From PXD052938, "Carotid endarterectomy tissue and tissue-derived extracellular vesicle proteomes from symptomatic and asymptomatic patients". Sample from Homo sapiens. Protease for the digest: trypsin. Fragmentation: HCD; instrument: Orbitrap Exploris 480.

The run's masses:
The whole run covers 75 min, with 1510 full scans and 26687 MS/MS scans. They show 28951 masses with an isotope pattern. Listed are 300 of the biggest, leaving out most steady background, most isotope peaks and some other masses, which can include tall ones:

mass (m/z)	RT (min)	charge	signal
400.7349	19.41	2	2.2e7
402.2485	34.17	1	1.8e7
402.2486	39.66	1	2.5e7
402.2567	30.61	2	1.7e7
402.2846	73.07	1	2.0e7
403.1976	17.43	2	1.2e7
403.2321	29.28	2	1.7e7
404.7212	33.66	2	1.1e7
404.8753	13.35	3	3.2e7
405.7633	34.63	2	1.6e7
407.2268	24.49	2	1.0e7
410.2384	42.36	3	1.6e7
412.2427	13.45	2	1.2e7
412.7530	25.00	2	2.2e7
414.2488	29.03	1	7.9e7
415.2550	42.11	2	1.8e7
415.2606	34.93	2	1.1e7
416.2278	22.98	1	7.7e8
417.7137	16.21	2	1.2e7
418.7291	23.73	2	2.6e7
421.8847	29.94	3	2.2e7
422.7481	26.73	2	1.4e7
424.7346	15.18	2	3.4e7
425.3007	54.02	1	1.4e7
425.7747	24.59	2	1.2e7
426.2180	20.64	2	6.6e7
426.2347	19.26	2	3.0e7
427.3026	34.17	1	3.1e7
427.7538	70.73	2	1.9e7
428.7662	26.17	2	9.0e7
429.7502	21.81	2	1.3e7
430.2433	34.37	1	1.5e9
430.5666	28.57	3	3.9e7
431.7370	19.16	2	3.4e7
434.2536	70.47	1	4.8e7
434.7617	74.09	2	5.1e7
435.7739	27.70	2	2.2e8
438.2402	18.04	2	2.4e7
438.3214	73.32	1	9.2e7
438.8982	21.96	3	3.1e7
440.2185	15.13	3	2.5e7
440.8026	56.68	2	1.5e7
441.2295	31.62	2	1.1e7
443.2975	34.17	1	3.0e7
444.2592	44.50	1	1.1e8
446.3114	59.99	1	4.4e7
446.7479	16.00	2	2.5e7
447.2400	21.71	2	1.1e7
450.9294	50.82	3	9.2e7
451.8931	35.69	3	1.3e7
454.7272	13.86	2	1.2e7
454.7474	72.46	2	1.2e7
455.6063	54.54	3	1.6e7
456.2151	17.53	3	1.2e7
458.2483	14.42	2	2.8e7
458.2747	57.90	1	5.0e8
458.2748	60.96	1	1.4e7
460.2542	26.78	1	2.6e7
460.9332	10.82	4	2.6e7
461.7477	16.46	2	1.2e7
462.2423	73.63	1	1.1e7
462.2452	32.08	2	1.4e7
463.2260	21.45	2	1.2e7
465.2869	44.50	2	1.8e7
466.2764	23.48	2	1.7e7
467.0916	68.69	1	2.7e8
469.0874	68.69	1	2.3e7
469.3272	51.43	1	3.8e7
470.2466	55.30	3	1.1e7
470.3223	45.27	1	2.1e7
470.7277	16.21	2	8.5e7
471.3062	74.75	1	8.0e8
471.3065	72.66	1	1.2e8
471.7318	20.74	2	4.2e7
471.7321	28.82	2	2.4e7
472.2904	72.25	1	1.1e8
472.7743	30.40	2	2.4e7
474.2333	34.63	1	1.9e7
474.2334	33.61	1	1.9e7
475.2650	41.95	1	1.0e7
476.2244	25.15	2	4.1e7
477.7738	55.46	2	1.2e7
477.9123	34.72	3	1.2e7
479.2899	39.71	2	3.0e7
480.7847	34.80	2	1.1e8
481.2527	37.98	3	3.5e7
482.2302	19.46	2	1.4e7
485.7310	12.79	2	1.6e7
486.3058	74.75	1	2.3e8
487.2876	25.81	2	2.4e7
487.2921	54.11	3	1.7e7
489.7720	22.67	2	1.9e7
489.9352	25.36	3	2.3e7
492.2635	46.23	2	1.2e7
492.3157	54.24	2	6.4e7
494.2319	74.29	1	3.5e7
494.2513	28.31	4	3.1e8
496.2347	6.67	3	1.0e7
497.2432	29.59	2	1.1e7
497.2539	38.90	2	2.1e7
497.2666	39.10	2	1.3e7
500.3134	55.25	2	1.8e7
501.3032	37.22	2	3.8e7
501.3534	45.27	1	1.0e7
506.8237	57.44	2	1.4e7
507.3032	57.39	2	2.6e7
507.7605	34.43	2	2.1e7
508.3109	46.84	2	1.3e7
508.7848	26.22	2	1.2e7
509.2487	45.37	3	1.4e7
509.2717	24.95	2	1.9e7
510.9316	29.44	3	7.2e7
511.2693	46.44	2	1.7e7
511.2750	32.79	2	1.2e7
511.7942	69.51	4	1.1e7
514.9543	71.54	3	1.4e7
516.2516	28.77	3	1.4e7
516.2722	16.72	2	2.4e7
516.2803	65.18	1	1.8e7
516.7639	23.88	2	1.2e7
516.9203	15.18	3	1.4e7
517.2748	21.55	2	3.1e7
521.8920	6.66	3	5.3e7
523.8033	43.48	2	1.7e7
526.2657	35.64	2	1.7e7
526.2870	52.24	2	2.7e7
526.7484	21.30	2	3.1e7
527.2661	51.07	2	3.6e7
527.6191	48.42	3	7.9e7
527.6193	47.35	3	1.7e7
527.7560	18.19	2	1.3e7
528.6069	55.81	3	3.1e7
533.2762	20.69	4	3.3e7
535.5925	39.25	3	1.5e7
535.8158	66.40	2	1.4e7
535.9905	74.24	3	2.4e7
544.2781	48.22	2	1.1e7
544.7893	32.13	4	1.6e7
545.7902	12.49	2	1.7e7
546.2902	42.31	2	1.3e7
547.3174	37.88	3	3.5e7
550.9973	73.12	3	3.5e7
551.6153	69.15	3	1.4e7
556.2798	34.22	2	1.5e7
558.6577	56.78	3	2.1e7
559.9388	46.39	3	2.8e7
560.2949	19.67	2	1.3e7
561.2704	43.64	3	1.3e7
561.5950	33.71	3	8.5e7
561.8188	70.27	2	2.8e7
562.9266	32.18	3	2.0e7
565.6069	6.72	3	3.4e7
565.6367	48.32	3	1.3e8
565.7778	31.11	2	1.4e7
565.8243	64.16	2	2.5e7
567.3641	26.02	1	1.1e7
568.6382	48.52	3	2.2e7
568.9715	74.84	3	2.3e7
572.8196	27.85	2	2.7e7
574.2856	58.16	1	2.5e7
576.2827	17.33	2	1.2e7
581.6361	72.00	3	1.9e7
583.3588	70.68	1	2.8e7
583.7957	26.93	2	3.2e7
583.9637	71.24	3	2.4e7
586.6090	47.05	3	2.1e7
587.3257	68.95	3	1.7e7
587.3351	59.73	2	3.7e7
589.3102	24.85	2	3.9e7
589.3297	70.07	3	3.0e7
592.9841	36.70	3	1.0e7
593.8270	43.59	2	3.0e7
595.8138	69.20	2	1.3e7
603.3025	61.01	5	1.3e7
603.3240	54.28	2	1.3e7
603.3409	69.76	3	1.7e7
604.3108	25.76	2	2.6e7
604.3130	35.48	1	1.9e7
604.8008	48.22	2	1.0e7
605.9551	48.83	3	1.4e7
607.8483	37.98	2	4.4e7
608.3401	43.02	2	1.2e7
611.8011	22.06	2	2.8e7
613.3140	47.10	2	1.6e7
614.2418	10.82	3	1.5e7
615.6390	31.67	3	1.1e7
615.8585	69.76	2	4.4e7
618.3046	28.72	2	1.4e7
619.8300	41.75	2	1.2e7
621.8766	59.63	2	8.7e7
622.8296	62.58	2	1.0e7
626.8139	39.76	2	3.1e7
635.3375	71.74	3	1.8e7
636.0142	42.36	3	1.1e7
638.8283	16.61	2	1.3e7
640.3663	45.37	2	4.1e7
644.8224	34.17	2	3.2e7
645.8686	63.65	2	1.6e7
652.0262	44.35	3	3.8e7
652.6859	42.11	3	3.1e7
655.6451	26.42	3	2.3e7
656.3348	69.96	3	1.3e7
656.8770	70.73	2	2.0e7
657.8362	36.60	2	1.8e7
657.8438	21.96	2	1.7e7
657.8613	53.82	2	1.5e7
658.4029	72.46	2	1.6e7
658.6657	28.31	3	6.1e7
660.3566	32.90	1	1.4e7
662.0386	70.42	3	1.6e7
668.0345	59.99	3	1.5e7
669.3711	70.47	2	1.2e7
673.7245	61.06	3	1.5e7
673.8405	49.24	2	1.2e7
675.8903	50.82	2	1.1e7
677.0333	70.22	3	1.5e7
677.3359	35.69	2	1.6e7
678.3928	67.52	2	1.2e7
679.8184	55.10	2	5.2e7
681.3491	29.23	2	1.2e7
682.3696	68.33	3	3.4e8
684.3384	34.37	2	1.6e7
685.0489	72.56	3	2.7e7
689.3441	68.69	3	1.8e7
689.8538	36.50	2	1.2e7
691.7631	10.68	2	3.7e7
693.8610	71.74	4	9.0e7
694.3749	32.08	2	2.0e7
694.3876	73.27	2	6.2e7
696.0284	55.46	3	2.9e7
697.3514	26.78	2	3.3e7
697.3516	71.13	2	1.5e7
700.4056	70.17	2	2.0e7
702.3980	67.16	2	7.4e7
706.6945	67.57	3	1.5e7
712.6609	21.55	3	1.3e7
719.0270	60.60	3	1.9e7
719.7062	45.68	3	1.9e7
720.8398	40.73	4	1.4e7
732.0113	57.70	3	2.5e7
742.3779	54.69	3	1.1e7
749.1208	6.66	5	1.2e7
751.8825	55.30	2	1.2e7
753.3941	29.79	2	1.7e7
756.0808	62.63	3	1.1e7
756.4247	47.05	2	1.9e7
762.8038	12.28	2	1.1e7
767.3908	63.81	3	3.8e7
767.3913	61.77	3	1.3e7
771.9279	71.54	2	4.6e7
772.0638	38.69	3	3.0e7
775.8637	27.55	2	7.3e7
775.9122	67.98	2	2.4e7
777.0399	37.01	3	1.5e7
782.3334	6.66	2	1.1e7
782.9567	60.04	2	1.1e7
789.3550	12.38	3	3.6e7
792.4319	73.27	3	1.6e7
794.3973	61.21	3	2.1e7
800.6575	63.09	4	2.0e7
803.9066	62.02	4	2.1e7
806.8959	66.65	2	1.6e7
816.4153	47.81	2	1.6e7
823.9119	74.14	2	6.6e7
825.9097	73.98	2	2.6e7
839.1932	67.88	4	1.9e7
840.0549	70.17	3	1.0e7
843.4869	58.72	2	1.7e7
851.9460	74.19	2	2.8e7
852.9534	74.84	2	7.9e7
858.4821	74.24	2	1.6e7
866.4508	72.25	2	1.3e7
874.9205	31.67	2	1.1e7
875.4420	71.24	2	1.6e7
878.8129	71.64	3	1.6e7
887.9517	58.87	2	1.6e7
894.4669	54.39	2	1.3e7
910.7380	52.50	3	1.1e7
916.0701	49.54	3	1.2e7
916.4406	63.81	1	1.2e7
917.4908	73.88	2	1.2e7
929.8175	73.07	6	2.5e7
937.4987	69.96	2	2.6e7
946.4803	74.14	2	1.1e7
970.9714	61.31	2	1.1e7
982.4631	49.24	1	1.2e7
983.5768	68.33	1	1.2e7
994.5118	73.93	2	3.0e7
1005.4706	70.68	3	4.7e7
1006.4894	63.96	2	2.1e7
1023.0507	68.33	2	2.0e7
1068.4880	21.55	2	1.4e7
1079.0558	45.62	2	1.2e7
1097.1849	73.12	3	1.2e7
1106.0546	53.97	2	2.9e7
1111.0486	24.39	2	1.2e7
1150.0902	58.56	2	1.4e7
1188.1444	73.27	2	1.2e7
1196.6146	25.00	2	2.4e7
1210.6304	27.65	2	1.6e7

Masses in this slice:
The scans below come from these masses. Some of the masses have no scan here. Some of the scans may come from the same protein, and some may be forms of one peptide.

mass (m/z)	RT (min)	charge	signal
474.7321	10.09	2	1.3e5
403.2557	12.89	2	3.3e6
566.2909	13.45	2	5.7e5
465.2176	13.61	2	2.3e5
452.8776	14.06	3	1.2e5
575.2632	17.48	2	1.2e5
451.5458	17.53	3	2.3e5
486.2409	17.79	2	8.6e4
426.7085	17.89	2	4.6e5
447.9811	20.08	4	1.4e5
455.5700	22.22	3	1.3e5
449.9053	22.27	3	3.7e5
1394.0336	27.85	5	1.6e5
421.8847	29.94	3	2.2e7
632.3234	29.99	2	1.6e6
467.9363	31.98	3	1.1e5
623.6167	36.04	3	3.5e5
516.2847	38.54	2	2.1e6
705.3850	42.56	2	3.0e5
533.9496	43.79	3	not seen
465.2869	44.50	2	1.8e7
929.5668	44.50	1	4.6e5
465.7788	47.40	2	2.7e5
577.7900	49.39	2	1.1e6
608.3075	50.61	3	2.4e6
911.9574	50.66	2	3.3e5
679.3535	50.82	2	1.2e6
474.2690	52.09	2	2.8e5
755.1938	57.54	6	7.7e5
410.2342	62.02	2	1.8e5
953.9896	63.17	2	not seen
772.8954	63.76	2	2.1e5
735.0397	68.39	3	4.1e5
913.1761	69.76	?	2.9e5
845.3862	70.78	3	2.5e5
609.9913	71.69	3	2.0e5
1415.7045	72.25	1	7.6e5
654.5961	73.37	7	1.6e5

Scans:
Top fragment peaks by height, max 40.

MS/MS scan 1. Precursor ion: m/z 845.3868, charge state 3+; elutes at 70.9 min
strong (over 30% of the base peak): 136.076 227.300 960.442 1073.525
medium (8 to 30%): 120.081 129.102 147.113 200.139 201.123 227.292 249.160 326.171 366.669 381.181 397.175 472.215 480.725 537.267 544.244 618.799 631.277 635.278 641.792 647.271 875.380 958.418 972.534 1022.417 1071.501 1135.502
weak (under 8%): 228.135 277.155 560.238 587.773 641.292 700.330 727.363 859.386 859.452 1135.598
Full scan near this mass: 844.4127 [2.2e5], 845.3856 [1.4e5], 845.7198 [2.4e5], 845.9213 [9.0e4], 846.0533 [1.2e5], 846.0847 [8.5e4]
Peak annotations:
147.113	y1 +K
397.175	y3 +SM(+31.99)
560.238	y4 +Y
647.271	y5 +S
875.380	y7 +DL
1022.417	y8 +M(+15.99)
1135.502	y9 +L
472.215	b4
635.278	b5 +Y
366.669	b6^2 +P
960.442	b8 +ID
480.725	b8^2
1073.525	b9 +L
537.267	b9^2
618.799	b10^2 +Y
700.330	b11^2 +Y
129.102	y1-H2O
958.418	y8-CH4SO
1071.501	y9-CH4SO
201.123	LS internal
249.160	LY-CO internal
277.155	LY internal
326.171	PID internal
136.076	imm Y
Suggested sequence: RAEDYPIDLYYLM(+15.99)DLSYSM(+31.99)K
Match confidence: 0.90

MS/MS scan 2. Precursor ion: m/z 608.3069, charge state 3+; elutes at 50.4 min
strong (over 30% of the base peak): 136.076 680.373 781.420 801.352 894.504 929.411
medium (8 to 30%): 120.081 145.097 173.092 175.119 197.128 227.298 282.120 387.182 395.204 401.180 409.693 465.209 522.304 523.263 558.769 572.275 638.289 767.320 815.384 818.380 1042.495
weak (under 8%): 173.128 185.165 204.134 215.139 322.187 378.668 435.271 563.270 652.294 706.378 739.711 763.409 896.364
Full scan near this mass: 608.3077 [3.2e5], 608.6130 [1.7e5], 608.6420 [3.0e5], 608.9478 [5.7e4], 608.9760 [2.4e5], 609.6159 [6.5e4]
Peak annotations:
175.119	y1 +R
322.187	y2 +F
435.271	y3 +I
522.304	y4 +S
680.373	y6 +AS
781.420	y7 +T
894.504	y8 +I
282.120	b3 +SGH
395.204	b4 +I
523.263	b5 +Q
638.289	b6 +D
801.352	b7 +Y
401.180	b7^2
929.411	b8 +Q
465.209	b8^2
1042.495	b9 +I
572.275	b10^2 +T
763.409	y7-H2O
563.270	b10-H2O^2
145.097	TA-CO internal
173.092	TA internal
197.128	IT-H2O internal
215.139	IT internal
120.081	imm F
136.076	imm Y
Suggested sequence: SGHIQDYQITASSIFR
Match confidence: 0.99

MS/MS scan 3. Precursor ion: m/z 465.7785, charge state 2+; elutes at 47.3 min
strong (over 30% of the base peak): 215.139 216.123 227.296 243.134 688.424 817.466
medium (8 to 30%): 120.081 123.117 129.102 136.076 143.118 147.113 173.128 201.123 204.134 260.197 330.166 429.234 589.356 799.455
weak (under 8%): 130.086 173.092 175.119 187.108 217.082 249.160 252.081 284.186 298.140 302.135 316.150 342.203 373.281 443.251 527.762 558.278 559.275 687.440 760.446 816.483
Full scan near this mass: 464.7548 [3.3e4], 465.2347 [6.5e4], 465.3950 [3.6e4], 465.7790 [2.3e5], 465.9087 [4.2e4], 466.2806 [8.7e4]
Peak annotations:
147.113	y1 +K
260.197	y2 +L
373.281	y3 +L
589.356	y5 +SQ(+0.98)
688.424	y6 +V
817.466	y7 +E
243.134	b2 +IE
342.203	b3 +V
429.234	b4 +S
558.278	b5 +Q(+0.98)
129.102	y1-H2O
130.086	y1-NH3
799.455	y7-H2O
215.139	a2
187.108	VS internal
217.082	SQ(+0.98) internal
298.140	EVS-H2O internal
316.150	EVS internal
330.166	SQ(+0.98)L internal
443.251	SQ(+0.98)LL internal
Suggested sequence: IEVSQ(+0.98)LLK
Match confidence: 0.95

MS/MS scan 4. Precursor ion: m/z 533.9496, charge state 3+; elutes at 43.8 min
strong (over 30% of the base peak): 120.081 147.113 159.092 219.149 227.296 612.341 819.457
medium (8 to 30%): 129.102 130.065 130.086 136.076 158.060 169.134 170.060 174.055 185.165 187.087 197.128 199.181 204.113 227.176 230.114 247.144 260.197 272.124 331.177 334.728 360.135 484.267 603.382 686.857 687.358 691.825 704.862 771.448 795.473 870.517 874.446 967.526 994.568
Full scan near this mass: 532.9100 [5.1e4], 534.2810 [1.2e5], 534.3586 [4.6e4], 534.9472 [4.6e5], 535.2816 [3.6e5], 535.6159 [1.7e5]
Peak annotations:
147.113	y1 +K
260.197	y2 +I
795.473	y7
994.568	y9 +AQ
612.341	y11^2 +TQ
129.102	y1-H2O
130.086	y1-NH3
159.092	imm W
Suggested sequence: WW(+3.99)TQAQAHDLVIK
Match confidence: 0.35
Competing matches: W(+3.99)WTQAQAHDLVIK [0.05]

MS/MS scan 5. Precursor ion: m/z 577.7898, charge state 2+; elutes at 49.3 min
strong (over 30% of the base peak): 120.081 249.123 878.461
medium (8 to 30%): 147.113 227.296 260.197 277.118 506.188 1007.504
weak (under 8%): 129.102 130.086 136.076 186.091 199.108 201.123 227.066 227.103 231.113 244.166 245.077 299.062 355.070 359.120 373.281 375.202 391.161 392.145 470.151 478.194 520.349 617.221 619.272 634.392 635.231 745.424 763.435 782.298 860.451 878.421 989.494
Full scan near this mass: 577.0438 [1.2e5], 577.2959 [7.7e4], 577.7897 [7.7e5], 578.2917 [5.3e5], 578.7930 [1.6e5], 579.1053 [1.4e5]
Peak annotations:
147.113	y1 +K
260.197	y2 +L
373.281	y3 +I
520.349	y4 +F
634.392	y5 +N
763.435	y6 +E
878.461	y7 +D
1007.504	y8 +E
277.118	b2 +FE
392.145	b3 +D
635.231	b5 +EN
782.298	b6 +F
129.102	y1-H2O
130.086	y1-NH3
745.424	y6-H2O
860.451	y7-H2O
989.494	y8-H2O
617.221	b5-H2O
249.123	a2
227.066	ED-H2O internal
245.077	ED internal
359.120	DEN internal
375.202	NFI internal
391.161	ENF internal
506.188	DENF internal
120.081	imm F
Suggested sequence: FEDENFILK
Match confidence: 0.99

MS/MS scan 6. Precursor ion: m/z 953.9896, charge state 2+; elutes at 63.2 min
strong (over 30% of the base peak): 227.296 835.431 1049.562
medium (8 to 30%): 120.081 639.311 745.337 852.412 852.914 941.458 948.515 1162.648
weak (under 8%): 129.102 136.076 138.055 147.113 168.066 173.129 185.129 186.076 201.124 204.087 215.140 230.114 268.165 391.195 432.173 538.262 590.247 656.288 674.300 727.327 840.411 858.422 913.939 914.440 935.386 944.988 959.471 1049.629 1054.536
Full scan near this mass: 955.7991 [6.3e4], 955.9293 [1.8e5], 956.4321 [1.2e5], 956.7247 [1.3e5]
Peak annotations:
391.195	y3 +ESR
538.262	y4 +F
639.311	y5 +T
835.431	y7 +PV
948.515	y8 +I
1049.562	y9 +T
1162.648	y10 +I
185.129	b2 +LA
745.337	b7
858.422	b8 +I
959.471	b9 +T
268.165	b3-H2O
727.327	b7-H2O
840.411	b8-H2O
941.458	b9-H2O
1054.536	b10-H2O
944.988	parent-H2O^2
173.129	VT-CO internal
201.124	VT internal
215.140	IT internal
230.114	TQ internal
432.173	TQSN(+0.98) internal
120.081	imm F
Suggested sequence: LATQSN(+0.98)EITIPVTFESR
Match confidence: 0.60
Competing matches: LATQ(+0.98)SNEITIPVTFESR [0.35]

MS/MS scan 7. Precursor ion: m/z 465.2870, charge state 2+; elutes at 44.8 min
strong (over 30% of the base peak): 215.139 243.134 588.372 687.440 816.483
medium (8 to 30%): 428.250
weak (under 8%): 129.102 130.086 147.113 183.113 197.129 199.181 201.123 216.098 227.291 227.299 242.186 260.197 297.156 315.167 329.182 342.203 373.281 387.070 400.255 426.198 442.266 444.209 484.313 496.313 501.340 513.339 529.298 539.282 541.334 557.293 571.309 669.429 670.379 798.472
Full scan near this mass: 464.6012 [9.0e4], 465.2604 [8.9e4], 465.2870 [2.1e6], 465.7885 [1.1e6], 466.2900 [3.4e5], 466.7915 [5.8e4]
Relative to scan 3, this peptide measures about 0.98 Da lighter. Recurring here: scan 3's b2, b3, y1, y2 and y3. Moved by the same mass: scan 3's b5 to 557.293, y5 to 588.372, y6 to 687.440, y7 to 816.483.
Peak annotations:
147.113	y1 +K
260.197	y2 +L
373.281	y3 +L
501.340	y4 +Q
588.372	y5 +S
687.440	y6 +V
816.483	y7 +E
243.134	b2 +IE
342.203	b3 +V
557.293	b5 +SQ
670.379	b6 +L
129.102	y1-H2O
130.086	y1-NH3
242.186	y2-H2O
484.313	y4-NH3
669.429	y6-H2O
798.472	y7-H2O
539.282	b5-H2O
215.139	a2
529.298	a5
216.098	SQ internal
297.156	VSQ-H2O internal
315.167	VSQ internal
329.182	SQL internal
428.250	VSQL internal
442.266	SQLL internal
444.209	EVSQ internal
Suggested sequence: IEVSQLLK
Match confidence: 0.98

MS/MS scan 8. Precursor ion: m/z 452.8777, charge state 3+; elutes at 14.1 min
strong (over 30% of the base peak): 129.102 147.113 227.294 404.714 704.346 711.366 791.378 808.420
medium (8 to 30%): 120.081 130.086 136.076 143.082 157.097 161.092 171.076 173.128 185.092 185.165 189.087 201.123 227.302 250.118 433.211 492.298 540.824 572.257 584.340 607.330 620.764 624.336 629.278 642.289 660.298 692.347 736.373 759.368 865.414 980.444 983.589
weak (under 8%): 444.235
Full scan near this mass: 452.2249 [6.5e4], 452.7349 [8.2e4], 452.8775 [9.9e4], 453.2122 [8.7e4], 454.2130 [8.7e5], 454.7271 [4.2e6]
Peak annotations:
147.113	y1 +K
607.330	y4 +NW(+3.99)R
736.373	y5 +E
865.414	y6 +E
433.211	y6^2
980.444	y7 +D
572.257	y8^2 +Y
629.278	y9^2 +N
129.102	y1-H2O
130.086	y1-NH3
620.764	y9-NH3^2
136.076	imm Y
Suggested sequence: VNYDEENW(+3.99)RK
Match confidence: 0.85

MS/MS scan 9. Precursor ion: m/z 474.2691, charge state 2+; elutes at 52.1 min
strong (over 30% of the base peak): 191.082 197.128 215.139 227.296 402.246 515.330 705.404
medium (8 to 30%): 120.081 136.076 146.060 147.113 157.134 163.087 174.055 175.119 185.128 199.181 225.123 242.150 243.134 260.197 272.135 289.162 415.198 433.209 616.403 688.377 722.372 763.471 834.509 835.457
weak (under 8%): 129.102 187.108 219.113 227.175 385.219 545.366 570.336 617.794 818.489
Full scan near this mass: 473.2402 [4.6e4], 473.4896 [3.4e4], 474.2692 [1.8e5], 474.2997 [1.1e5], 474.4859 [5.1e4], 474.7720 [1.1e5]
Peak annotations:
175.119	y1 +R
289.162	y2 +N
402.246	y3 +L
515.330	y4 +I
705.404	y5 +W(+3.99)
818.489	y6 +L
243.134	b2 +EL
433.209	b3 +W(+3.99)
272.135	y2-NH3
385.219	y3-NH3
688.377	y5-NH3
225.123	b2-H2O
415.198	b3-H2O
215.139	a2
199.181	IL-CO internal
227.175	IL internal
Suggested sequence: ELW(+3.99)ILNR
Match confidence: 0.90

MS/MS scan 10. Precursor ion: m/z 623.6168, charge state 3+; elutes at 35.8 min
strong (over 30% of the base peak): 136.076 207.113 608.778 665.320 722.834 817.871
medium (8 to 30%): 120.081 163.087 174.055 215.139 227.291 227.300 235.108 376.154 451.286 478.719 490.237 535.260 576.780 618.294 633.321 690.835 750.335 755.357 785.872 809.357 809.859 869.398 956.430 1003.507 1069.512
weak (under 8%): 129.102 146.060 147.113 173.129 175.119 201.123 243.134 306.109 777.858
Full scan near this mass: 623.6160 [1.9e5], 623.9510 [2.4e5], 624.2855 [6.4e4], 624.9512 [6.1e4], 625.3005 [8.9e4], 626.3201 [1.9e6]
Peak annotations:
175.119	y1 +R
490.237	y4 +NSN
618.294	y5 +Q
755.357	y6 +H
869.398	y7 +N
956.430	y8 +S
478.719	y8^2
1069.512	y9 +I
535.260	y9^2
608.778	y10^2 +M(+15.99)
665.320	y11^2 +I
722.834	y12^2 +D
817.871	y13^2 +W(+3.99)
235.108	b2 +AY
576.780	y10-CH4SO^2
633.321	y11-CH4SO^2
690.835	y12-CH4SO^2
785.872	y13-CH4SO^2
809.357	y13-NH3^2
207.113	a2
173.129	IS-CO internal
201.123	IS internal
306.109	W(+3.99)D internal
376.154	DIM(+15.99) internal
136.076	imm Y
809.859	y13-NH3^2+i
Suggested sequence: AYW(+3.99)DIM(+15.99)ISNHQNSNR
Match confidence: 0.90

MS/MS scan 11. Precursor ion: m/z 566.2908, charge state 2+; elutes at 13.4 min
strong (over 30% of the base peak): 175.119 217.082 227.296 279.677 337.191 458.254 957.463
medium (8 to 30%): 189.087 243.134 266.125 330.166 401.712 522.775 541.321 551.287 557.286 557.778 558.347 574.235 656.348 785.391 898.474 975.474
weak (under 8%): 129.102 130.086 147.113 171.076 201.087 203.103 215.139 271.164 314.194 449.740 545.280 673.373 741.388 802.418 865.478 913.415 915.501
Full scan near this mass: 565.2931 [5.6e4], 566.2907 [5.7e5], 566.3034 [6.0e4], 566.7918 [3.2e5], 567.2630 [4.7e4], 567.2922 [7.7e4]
Peak annotations:
175.119	y1 +R
558.347	y4 +NIR
279.677	y4^2
673.373	y5 +D
337.191	y5^2
802.418	y6 +E
401.712	y6^2
915.501	y7 +L
458.254	y7^2
522.775	y8^2 +E
217.082	b2 +SE
330.166	b3 +L
574.235	b5 +ED
957.463	b8 +NIR
314.194	y2-NH3
541.321	y4-NH3
271.164	y4-NH3^2
656.348	y5-NH3
785.391	y6-NH3
898.474	y7-NH3
449.740	y7-NH3^2
189.087	a2
557.286	parent-H2O^2
557.778	parent-NH3^2
215.139	EL-CO internal
243.134	EL internal
Suggested sequence: SELEDNIRR
Match confidence: 0.99

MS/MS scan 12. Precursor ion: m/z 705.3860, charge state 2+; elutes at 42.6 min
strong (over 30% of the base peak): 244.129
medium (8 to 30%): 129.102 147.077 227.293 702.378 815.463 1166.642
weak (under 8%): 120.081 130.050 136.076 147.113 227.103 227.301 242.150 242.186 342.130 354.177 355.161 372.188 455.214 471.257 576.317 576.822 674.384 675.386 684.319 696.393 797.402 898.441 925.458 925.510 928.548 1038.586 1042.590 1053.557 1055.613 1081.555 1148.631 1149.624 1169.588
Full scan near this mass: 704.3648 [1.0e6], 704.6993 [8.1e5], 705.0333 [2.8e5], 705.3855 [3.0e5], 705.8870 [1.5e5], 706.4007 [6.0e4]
Peak annotations:
147.077	y1 +Q
244.129	y2 +P
372.188	y3 +Q
242.186	b2 +LK
696.393	b6
1038.586	b9 +TQI
1166.642	b10 +Q
130.050	y1-NH3
227.103	y2-NH3
354.177	y3-H2O
355.161	y3-NH3
925.458	y8-NH3
1148.631	b10-H2O
1149.624	b10-NH3
242.150	QI internal
342.130	PED internal
455.214	PEDI internal
471.257	TQIQ internal
684.319	PEDITQ internal
Suggested sequence: LKPEDITQIQPQ
Match confidence: 0.99

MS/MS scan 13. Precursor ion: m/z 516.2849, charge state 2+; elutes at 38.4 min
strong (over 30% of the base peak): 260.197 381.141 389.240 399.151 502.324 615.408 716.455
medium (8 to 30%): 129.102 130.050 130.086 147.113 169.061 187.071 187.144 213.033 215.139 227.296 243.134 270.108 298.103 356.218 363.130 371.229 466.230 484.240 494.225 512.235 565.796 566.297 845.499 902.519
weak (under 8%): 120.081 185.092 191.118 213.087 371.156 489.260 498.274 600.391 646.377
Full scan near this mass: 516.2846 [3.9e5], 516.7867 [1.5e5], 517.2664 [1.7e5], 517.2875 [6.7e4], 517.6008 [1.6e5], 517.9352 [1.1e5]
Peak annotations:
147.113	y1 +K
260.197	y2 +L
389.240	y3 +E
502.324	y4 +I
615.408	y5 +I
716.455	y6 +T
845.499	y7 +E
902.519	y8 +G
187.071	b2 +EG
129.102	y1-H2O
130.086	y1-NH3
371.229	y3-H2O
169.061	b2-H2O
298.103	b3-H2O
399.151	b4-H2O
512.235	b5-H2O
187.144	TI-CO internal
215.139	TI internal
243.134	IE internal
356.218	IIE internal
Suggested sequence: EGETIIELK
Match confidence: 0.99

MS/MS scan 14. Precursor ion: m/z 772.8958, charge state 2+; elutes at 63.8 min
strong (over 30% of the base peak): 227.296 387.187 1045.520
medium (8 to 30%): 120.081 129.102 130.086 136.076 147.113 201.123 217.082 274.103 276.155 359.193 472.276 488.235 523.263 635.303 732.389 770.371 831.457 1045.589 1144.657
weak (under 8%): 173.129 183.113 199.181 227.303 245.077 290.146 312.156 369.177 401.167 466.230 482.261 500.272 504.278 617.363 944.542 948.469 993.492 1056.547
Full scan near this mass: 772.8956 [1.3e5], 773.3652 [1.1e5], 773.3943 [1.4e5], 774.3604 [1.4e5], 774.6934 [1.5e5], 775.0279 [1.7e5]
Peak annotations:
147.113	y1 +K
276.155	y2 +E
488.235	y4 +PN(+0.98)
635.303	y5 +F
948.469	y8 +ALE
1045.520	y9 +P
523.263	y9^2
201.123	b2 +IS
387.187	b4 +EG
500.272	b5 +L
129.102	y1-H2O
130.086	y1-NH3
183.113	b2-H2O
312.156	b3-H2O
369.177	b4-H2O
482.261	b5-H2O
173.129	a2
359.193	a4
472.276	a5
217.082	SE internal
245.077	N(+0.98)E internal
274.103	SEG internal
120.081	imm F
Suggested sequence: ISEGLPALEFPN(+0.98)EK
Match confidence: 0.95

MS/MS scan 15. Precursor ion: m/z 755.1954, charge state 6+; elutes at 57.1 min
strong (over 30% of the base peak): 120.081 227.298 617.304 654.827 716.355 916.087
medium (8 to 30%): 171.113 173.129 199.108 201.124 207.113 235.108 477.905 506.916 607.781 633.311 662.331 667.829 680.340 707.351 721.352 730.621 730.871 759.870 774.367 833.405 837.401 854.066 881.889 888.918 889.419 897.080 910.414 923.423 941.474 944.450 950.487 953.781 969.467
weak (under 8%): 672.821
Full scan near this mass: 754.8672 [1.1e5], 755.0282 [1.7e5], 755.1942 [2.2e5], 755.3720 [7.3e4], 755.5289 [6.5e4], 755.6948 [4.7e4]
Peak annotations: none made
Suggested sequence: no peptide assigned

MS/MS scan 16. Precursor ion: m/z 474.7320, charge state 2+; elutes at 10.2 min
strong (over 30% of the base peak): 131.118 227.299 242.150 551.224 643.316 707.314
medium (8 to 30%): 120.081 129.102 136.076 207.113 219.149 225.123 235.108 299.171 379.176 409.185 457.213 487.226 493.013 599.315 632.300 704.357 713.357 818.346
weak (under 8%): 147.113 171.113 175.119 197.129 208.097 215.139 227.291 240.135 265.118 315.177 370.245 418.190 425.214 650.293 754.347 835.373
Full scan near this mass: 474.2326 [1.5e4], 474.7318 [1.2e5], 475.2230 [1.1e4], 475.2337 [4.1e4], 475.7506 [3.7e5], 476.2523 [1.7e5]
Peak annotations:
175.119	y1 +R
379.176	y3 +M(+15.99)G
551.224	y5 +GD
650.293	y6 +V
707.314	y7 +G
835.373	y8 +Q
418.190	y8^2
242.150	b2 +LQ
299.171	b3 +G
315.177	y3-CH4SO
487.226	y5-CH4SO
643.316	y7-CH4SO
818.346	y8-NH3
409.185	y8-H2O^2
225.123	b2-NH3
Suggested sequence: LQGVGDM(+15.99)GR
Match confidence: 0.99

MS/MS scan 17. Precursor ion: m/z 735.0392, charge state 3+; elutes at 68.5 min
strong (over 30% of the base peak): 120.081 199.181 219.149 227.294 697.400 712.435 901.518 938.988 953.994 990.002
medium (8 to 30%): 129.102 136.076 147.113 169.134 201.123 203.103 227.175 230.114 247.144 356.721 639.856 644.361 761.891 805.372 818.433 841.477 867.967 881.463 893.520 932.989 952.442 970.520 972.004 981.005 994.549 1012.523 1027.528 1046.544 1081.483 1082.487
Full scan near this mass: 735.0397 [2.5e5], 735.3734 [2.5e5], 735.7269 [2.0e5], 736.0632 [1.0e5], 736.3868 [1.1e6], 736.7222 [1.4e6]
Peak annotations:
147.113	y1 +K
805.372	y6
952.442	y7 +F
1081.483	y8 +E
697.400	b6
893.520	b8 +PV
129.102	y1-H2O
120.081	imm F
1082.487	y8+i
Suggested sequence: LREQLGPVTQEFWDN(+0.98)LEK
Match confidence: 0.80

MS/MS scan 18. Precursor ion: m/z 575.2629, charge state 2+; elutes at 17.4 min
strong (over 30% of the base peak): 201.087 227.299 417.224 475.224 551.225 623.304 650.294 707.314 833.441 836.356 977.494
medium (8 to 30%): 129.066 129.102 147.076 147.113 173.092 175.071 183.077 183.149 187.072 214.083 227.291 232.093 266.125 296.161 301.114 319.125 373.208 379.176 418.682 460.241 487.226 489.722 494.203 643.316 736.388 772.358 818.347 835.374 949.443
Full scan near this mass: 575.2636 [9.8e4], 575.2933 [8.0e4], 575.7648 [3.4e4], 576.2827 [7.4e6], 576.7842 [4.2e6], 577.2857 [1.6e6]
Against scan 16, the neutral mass is about 201.06 Da heavier. Shared peaks include that scan's y3, y5, y6 and y7.
Peak annotations:
379.176	y3 +M(+15.99)GR
494.203	y4 +D
551.225	y5 +G
650.294	y6 +V
707.314	y7 +G
836.356	y8 +Q(+0.98)
418.682	y8^2
949.443	y9 +L
475.224	y9^2
201.087	b2 +EA
487.226	y5-CH4SO
643.316	y7-CH4SO
772.358	y8-CH4SO
818.347	y8-H2O
183.077	b2-H2O
296.161	b3-H2O
173.092	a2
Suggested sequence: EALQ(+0.98)GVGDM(+15.99)GR
Match confidence: 0.99

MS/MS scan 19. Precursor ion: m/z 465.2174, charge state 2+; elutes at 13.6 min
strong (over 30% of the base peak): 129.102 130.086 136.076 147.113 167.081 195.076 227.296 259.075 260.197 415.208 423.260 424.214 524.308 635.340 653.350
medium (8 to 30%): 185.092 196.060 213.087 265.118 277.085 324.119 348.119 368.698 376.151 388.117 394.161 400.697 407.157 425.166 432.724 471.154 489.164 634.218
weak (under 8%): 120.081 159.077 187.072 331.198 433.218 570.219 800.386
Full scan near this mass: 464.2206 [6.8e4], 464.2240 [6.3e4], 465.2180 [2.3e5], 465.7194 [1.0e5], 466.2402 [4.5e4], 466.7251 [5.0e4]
Peak annotations:
147.113	y1 +K
260.197	y2 +L
423.260	y3 +Y
524.308	y4 +T
653.350	y5 +E
800.386	y6 +M(+15.99)
400.697	y6^2
277.085	b2 +EM(+15.99)
129.102	y1-H2O
130.086	y1-NH3
635.340	y5-H2O
368.698	y6-CH4SO^2
213.087	b2-CH4SO
259.075	b2-H2O
388.117	b3-H2O
489.164	b4-H2O
433.218	parent-CH4SO^2
265.118	TY internal
376.151	ETY-H2O internal
394.161	ETY internal
136.076	imm Y
Suggested sequence: EM(+15.99)ETYLK
Match confidence: 0.99

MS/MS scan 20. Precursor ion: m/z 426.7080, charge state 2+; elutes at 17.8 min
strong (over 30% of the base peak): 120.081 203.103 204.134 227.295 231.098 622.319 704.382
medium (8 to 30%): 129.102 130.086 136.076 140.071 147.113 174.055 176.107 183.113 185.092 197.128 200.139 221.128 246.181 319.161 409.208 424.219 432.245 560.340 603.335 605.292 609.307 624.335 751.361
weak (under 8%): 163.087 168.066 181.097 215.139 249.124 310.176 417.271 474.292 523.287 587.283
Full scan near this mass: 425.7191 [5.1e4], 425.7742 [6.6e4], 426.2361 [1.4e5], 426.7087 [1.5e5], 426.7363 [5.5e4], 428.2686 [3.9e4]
Peak annotations:
147.113	y1 +K
204.134	y2 +G
319.161	y3 +D
432.245	y4 +L
622.319	y5 +W(+3.99)
751.361	y6 +E
231.098	b2 +TE
129.102	y1-H2O
130.086	y1-NH3
605.292	y5-NH3
203.103	a2
Suggested sequence: TEW(+3.99)LDGK
Match confidence: 0.90

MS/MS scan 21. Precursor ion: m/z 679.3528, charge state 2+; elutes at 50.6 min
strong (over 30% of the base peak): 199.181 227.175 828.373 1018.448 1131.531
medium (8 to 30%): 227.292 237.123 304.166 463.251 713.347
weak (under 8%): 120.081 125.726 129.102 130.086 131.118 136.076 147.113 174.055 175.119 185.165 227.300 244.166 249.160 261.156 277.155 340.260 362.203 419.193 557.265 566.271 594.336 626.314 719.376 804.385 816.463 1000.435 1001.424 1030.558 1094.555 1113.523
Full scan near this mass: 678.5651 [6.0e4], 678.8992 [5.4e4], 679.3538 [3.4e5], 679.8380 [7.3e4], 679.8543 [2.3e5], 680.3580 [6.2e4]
Peak annotations:
147.113	y1 +K
261.156	y2 +N
362.203	y3 +T
463.251	y4 +T
626.314	y5 +Y
713.347	y6 +S
828.373	y7 +D
1018.448	y8 +W(+3.99)
1131.531	y9 +I
566.271	y9^2
227.175	b2 +LI
340.260	b3 +I
129.102	y1-H2O
130.086	y1-NH3
1000.435	y8-H2O
1001.424	y8-NH3
1113.523	y9-H2O
557.265	y9-H2O^2
199.181	a2
304.166	IW(+3.99) internal
419.193	IW(+3.99)D internal
136.076	imm Y
Suggested sequence: LIIW(+3.99)DSYTTNK
Match confidence: 0.90

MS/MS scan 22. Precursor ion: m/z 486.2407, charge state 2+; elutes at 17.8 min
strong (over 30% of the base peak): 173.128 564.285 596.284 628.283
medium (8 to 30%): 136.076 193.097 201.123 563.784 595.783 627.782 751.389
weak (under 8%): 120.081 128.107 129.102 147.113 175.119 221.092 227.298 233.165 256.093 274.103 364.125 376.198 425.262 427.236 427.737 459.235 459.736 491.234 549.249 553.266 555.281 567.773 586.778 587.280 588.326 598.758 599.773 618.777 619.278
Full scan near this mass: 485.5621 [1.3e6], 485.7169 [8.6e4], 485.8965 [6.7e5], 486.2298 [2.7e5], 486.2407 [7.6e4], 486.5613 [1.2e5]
Peak annotations:
175.119	y1 +R
425.262	y3 +LH
588.326	y4 +Y
751.389	y5 +Y
376.198	y5^2
221.092	b2 +GY
193.097	a2
136.076	imm Y
Suggested sequence: GYYYLHR
Match confidence: 0.90

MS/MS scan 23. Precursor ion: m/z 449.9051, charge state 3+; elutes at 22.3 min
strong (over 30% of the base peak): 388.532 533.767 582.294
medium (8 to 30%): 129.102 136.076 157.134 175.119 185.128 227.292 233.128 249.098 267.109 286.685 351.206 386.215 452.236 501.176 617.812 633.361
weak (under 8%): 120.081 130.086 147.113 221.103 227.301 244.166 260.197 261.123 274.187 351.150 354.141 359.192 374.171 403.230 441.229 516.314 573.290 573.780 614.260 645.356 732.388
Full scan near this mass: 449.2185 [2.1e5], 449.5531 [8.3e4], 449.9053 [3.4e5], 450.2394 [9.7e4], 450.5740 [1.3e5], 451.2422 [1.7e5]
Peak annotations:
175.119	y1 +R
286.685	y4^2 +LRQ
351.206	y5^2 +E
452.236	y7^2 +SD
533.767	y8^2 +Y
582.294	y9^2 +P
388.532	y9^3
617.812	y10^2 +A
185.128	b2 +LA
573.290	y9-H2O^2
573.780	y9-NH3^2
157.134	a2
233.128	PY-CO internal
261.123	PY internal
136.076	imm Y
Suggested sequence: LAPYSDELRQR
Match confidence: 0.99

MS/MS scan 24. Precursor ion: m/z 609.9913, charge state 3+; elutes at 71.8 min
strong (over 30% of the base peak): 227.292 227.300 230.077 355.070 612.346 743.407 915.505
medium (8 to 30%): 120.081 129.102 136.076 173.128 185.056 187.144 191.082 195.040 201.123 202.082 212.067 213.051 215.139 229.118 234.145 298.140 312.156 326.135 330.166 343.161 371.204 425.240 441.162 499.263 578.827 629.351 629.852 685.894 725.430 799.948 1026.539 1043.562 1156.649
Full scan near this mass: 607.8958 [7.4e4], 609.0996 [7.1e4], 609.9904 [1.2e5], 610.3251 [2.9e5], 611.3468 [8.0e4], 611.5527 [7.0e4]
Peak annotations:
234.145	y2 +SK
371.204	y3 +H
499.263	y4 +Q
612.346	y5 +I
725.430	y6 +L
915.505	y7 +W(+3.99)
1043.562	y8 +Q
1156.649	y9 +L
578.827	y9^2
629.351	y10^2 +T
685.894	y11^2 +I
743.407	y12^2 +D
799.948	y13^2 +I
230.077	b2 +DN
343.161	b3 +I
129.102	y1-H2O
1026.539	y8-NH3
212.067	b2-H2O
213.051	b2-NH3
326.135	b3-NH3
441.162	b4-NH3
202.082	a2
187.144	IT-CO internal
201.123	ID-CO internal
215.139	IT internal
229.118	ID internal
312.156	DIT-H2O internal
330.166	DIT internal
629.852	y10^2+i
Suggested sequence: DNIDITLQW(+3.99)LIQHSK
Match confidence: 0.90

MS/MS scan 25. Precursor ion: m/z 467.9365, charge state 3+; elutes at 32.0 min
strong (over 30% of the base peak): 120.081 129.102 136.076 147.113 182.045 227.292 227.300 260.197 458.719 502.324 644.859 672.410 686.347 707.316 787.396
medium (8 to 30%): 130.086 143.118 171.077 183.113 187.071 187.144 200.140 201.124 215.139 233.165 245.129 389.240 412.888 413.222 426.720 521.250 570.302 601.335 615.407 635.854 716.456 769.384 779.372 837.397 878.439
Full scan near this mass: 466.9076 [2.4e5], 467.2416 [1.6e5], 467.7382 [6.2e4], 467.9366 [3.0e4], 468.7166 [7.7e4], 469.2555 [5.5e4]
Relative to scan 13, this peptide measures about 370.23 Da heavier. Shared peaks include that scan's y1, y2, y3, y4, y5 and y6.
Peak annotations:
147.113	y1 +K
260.197	y2 +L
389.240	y3 +E
502.324	y4 +I
615.407	y5 +I
716.456	y6 +T
644.859	y11^2
215.139	b2 +LT
686.347	b6
787.396	b7 +T
129.102	y1-H2O
130.086	y1-NH3
635.854	y11-H2O^2
769.384	b7-H2O
187.144	a2
Suggested sequence: LTREGETIIELK
Match confidence: 0.99

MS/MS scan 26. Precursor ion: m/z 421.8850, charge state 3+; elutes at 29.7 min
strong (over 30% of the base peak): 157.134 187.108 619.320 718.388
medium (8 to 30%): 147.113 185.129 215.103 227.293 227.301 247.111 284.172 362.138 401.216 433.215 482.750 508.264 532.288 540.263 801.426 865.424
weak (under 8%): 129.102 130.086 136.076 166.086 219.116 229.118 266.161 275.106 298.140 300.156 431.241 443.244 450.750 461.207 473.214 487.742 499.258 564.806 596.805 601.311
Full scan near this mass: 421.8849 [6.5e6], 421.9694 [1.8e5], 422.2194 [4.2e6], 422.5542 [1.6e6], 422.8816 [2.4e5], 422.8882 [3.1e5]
Peak annotations:
147.113	y1 +K
284.172	y2 +H
431.241	y3 +F
532.288	y4 +T
619.320	y5 +S
718.388	y6 +V
865.424	y7 +M(+15.99)
433.215	y7^2
482.750	y8^2 +V
540.263	y9^2 +D
596.805	y10^2 +L
185.129	b2 +AL
300.156	b3 +D
129.102	y1-H2O
130.086	y1-NH3
266.161	y2-H2O
601.311	y5-H2O
801.426	y7-CH4SO
401.216	y7-CH4SO^2
450.750	y8-CH4SO^2
508.264	y9-CH4SO^2
564.806	y10-CH4SO^2
157.134	a2
187.108	VS internal
215.103	DV internal
219.116	VM(+15.99)-CO internal
229.118	LD internal
247.111	VM(+15.99) internal
362.138	DVM(+15.99) internal
461.207	DVM(+15.99)V internal
473.214	STFH internal
Suggested sequence: ALDVM(+15.99)VSTFHK
Match confidence: 0.99

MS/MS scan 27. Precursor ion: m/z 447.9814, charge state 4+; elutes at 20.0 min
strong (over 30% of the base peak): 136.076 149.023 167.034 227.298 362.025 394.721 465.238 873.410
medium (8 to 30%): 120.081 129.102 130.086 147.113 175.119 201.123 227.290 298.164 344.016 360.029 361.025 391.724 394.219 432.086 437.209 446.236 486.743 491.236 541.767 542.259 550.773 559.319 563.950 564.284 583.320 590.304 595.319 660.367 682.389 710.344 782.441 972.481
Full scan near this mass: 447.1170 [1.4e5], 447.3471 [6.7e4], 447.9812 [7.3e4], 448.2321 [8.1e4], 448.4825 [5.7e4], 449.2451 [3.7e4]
Peak annotations:
147.113	y1 +K
595.319	y4 +YRE
298.164	y4^2
710.344	y5 +D
873.410	y6 +Y
437.209	y6^2
972.481	y7 +V
486.743	y7^2
550.773	y8^2 +Q
563.950	y14^3
590.304	b6
129.102	y1-H2O
130.086	y1-NH3
541.767	y8-H2O^2
542.259	y8-NH3^2
491.236	PHNAA internal
136.076	imm Y
564.284	y14^3+i
Suggested sequence: VPHNAAVQVYDYREK
Match confidence: 0.99

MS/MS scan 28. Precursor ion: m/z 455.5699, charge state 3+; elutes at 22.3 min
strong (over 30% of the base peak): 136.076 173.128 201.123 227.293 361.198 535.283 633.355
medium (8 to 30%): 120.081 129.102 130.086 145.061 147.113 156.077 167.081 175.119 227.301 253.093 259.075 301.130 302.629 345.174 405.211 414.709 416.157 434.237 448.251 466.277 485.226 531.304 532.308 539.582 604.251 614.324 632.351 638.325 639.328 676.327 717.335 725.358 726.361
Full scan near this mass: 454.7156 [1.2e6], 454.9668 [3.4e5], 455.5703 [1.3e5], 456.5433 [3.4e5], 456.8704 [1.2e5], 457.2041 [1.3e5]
Peak annotations:
175.119	y1 +R
448.251	y4 +SVS
535.283	y5 +S
604.251	b5
302.629	b5^2
717.335	b6 +L
434.237	parent-CH4SO^3
Suggested sequence: M(+15.99)ANRDLLSSVSR
Match confidence: 0.90

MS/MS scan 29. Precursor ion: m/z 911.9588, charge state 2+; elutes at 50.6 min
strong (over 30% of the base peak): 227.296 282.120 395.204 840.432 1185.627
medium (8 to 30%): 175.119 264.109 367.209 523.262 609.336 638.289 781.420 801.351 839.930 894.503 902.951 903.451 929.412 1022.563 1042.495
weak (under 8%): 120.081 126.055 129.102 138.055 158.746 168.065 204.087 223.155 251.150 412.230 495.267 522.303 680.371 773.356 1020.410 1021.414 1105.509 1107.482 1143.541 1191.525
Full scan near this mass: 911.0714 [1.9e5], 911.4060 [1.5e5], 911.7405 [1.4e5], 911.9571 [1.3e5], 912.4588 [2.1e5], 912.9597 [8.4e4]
The same neutral mass as scan 2, at another charge and at about the same time. Recurring here: scan 2's b7, b8, b9, y1, y4, y6, y7 and y8.
Peak annotations:
175.119	y1 +R
522.303	y4 +SIF
609.336	y5 +S
680.371	y6 +A
781.420	y7 +T
894.503	y8 +I
1022.563	y9 +Q
1185.627	y10 +Y
839.930	y14^2
282.120	b3 +SGH
395.204	b4 +I
523.262	b5 +Q
638.289	b6 +D
801.351	b7 +Y
929.412	b8 +Q
1042.495	b9 +I
1143.541	b10 +T
264.109	b3-H2O
367.209	a4
495.267	a5
773.356	a7
902.951	parent-H2O^2
903.451	parent-NH3^2
223.155	HI-CO internal
251.150	HI internal
120.081	imm F
840.432	y14^2+i
Suggested sequence: SGHIQDYQITASSIFR
Match confidence: 0.99

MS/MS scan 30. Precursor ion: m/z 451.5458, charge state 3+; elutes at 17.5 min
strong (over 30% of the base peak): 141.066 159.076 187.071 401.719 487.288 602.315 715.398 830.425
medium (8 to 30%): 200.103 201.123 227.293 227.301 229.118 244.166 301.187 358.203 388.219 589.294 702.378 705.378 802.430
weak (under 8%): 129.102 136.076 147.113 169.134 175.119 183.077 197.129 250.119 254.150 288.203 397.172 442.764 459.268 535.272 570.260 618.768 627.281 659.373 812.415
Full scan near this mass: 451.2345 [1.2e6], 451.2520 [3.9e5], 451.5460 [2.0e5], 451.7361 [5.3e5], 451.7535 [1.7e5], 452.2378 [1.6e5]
Compared with scan 8, this peptide measures about 4.00 Da lighter. The peaks in common include that scan's y1. Shifted by that mass, divided by the ion's charge: scan 8's y8^2 to 570.260, y9^2 to 627.281.
Peak annotations:
147.113	y1 +K
570.260	y8^2
627.281	y9^2 +N
129.102	y1-H2O
618.768	y9-NH3^2
136.076	imm Y
Suggested sequence: VNYDEENWRK
Match confidence: 0.90

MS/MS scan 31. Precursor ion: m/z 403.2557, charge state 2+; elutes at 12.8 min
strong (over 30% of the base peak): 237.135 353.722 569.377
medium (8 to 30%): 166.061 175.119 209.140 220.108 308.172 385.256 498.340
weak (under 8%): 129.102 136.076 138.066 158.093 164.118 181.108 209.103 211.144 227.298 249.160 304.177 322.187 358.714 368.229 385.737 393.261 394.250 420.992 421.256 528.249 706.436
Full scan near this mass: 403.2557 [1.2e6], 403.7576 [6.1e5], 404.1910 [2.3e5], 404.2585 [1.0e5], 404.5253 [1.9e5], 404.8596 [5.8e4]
Peak annotations:
175.119	y1 +R
385.256	y3 +PL
498.340	y4 +I
569.377	y5 +A
706.436	y6 +H
353.722	y6^2
237.135	b2 +VH
308.172	b3 +A
421.256	b4 +I
158.093	y1-NH3
368.229	y3-NH3
209.140	a2
393.261	a4
394.250	parent-H2O^2
181.108	HA-CO internal
209.103	HA internal
211.144	IP internal
322.187	HAI internal
Suggested sequence: VHAIPLR
Match confidence: 0.99

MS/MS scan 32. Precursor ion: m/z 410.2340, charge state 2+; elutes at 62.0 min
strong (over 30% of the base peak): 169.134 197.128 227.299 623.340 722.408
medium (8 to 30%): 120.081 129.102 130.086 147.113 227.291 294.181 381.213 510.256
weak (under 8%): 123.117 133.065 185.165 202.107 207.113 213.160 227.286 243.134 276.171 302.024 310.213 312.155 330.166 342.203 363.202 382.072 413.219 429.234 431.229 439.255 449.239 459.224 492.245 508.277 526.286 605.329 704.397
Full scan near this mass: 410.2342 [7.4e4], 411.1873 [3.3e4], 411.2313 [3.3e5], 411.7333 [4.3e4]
Peak annotations:
147.113	y1 +K
294.181	y2 +F
381.213	y3 +S
510.256	y4 +E
623.340	y5 +L
722.408	y6 +V
197.128	b2 +PV
310.213	b3 +L
439.255	b4 +E
526.286	b5 +S
129.102	y1-H2O
130.086	y1-NH3
276.171	y2-H2O
363.202	y3-H2O
492.245	y4-H2O
605.329	y5-H2O
704.397	y6-H2O
508.277	b5-H2O
169.134	a2
185.165	VL-CO internal
213.160	VL internal
243.134	LE internal
312.155	LES-H2O internal
330.166	LES internal
342.203	VLE internal
429.234	VLES internal
120.081	imm F
Suggested sequence: PVLESFK
Match confidence: 0.99

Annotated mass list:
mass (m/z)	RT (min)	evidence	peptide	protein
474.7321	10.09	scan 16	LQGVGDM(+15.99)GR	SAA4
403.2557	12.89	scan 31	VHAIPLR	GNB2 (or a close relative)
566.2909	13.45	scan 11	SELEDNIRR	APOL1
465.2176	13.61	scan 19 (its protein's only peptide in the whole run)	EM(+15.99)ETYLK	SERINC3 (rests on one peptide)
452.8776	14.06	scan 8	VNYDEENW(+3.99)RK	ANPEP
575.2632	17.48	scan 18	EALQ(+0.98)GVGDM(+15.99)GR	SAA4
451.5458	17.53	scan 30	VNYDEENWRK	ANPEP
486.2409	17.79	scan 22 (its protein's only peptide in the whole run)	GYYYLHR	CTSF (rests on one peptide)
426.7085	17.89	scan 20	TEW(+3.99)LDGK	PPIA (or a close relative)
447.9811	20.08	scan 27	VPHNAAVQVYDYREK	MVP
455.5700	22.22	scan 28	M(+15.99)ANRDLLSSVSR	ANXA7
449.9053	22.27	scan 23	LAPYSDELRQR	APOA1
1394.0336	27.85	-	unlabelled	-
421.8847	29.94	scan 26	ALDVM(+15.99)VSTFHK	S100A4
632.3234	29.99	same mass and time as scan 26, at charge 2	ALDVM(+15.99)VSTFHK	S100A4
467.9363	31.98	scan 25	LTREGETIIELK	CD47
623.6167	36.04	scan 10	AYW(+3.99)DIM(+15.99)ISNHQNSNR	SAA4
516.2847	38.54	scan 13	EGETIIELK	CD47
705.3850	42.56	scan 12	LKPEDITQIQPQ	ITGB1
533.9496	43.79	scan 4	WW(+3.99)TQAQAHDLVIK (only a guess)	APOL1, if the peptide is right
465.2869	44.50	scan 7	IEVSQLLK	CD47 (or a close relative)
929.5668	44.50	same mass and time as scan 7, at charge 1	IEVSQLLK	CD47 (or a close relative)
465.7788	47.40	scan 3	IEVSQ(+0.98)LLK	CD47 (or a close relative)
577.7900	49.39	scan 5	FEDENFILK	PPIA
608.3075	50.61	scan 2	SGHIQDYQITASSIFR	EDIL3
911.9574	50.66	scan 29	SGHIQDYQITASSIFR	EDIL3
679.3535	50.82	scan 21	LIIW(+3.99)DSYTTNK	GNB2 (or a close relative)
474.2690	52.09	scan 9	ELW(+3.99)ILNR	ANPEP
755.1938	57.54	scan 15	unlabelled	-
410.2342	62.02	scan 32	PVLESFK	APOA1
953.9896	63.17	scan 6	LATQSN(+0.98)EITIPVTFESR (site uncertain)	HSPB1
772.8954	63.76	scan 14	ISEGLPALEFPN(+0.98)EK	C9
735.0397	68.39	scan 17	LREQLGPVTQEFWDN(+0.98)LEK (uncertain)	APOA1, if the peptide is right
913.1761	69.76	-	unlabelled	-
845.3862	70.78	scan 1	RAEDYPIDLYYLM(+15.99)DLSYSM(+31.99)K	ITGB1
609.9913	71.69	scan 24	DNIDITLQW(+3.99)LIQHSK	ARL8B (or a close relative)
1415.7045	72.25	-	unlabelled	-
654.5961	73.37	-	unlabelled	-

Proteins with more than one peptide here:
- Scans 1 and 12: 2 peptides of Integrin beta-1 (ITGB1, P05556). These scans cover residues 106-117 and 137-156 of its 798 residues.
- Scans 3, 7, 13 and 25: 3 peptides of Leukocyte surface antigen CD47 (CD47, Q08722). These scans cover residues 86-93 and 119-130 of its 323 residues. 1 of the peptides could also come from a close relative.
- Scans 5 and 20: 2 peptides of Peptidyl-prolyl cis-trans isomerase A (PPIA, P62937). These scans cover residues 83-91 and 119-125 of its 165 residues. 1 of the peptides could also come from a close relative.
- Scans 8, 9 and 30: 2 peptides of Aminopeptidase N (ANPEP, P15144). These scans cover residues 632-641 and 837-843 of its 967 residues.
- Scans 10, 16 and 18: 3 peptides of Serum amyloid A-4 protein (SAA4, P35542). These scans cover residues 27-52 of its 130 residues.
- Scans 21 and 31: 2 peptides of Guanine nucleotide-binding protein G(I)/G(S)/G(T) subunit beta-2 (GNB2, P62879). These scans cover residues 79-96 of its 340 residues. Each could also come from a close relative.
- Scans 23 and 32: 2 peptides of Apolipoprotein A-I (APOA1, P02647). These scans cover residues 187-197 and 244-250 of its 267 residues. Scan 17 may belong here too.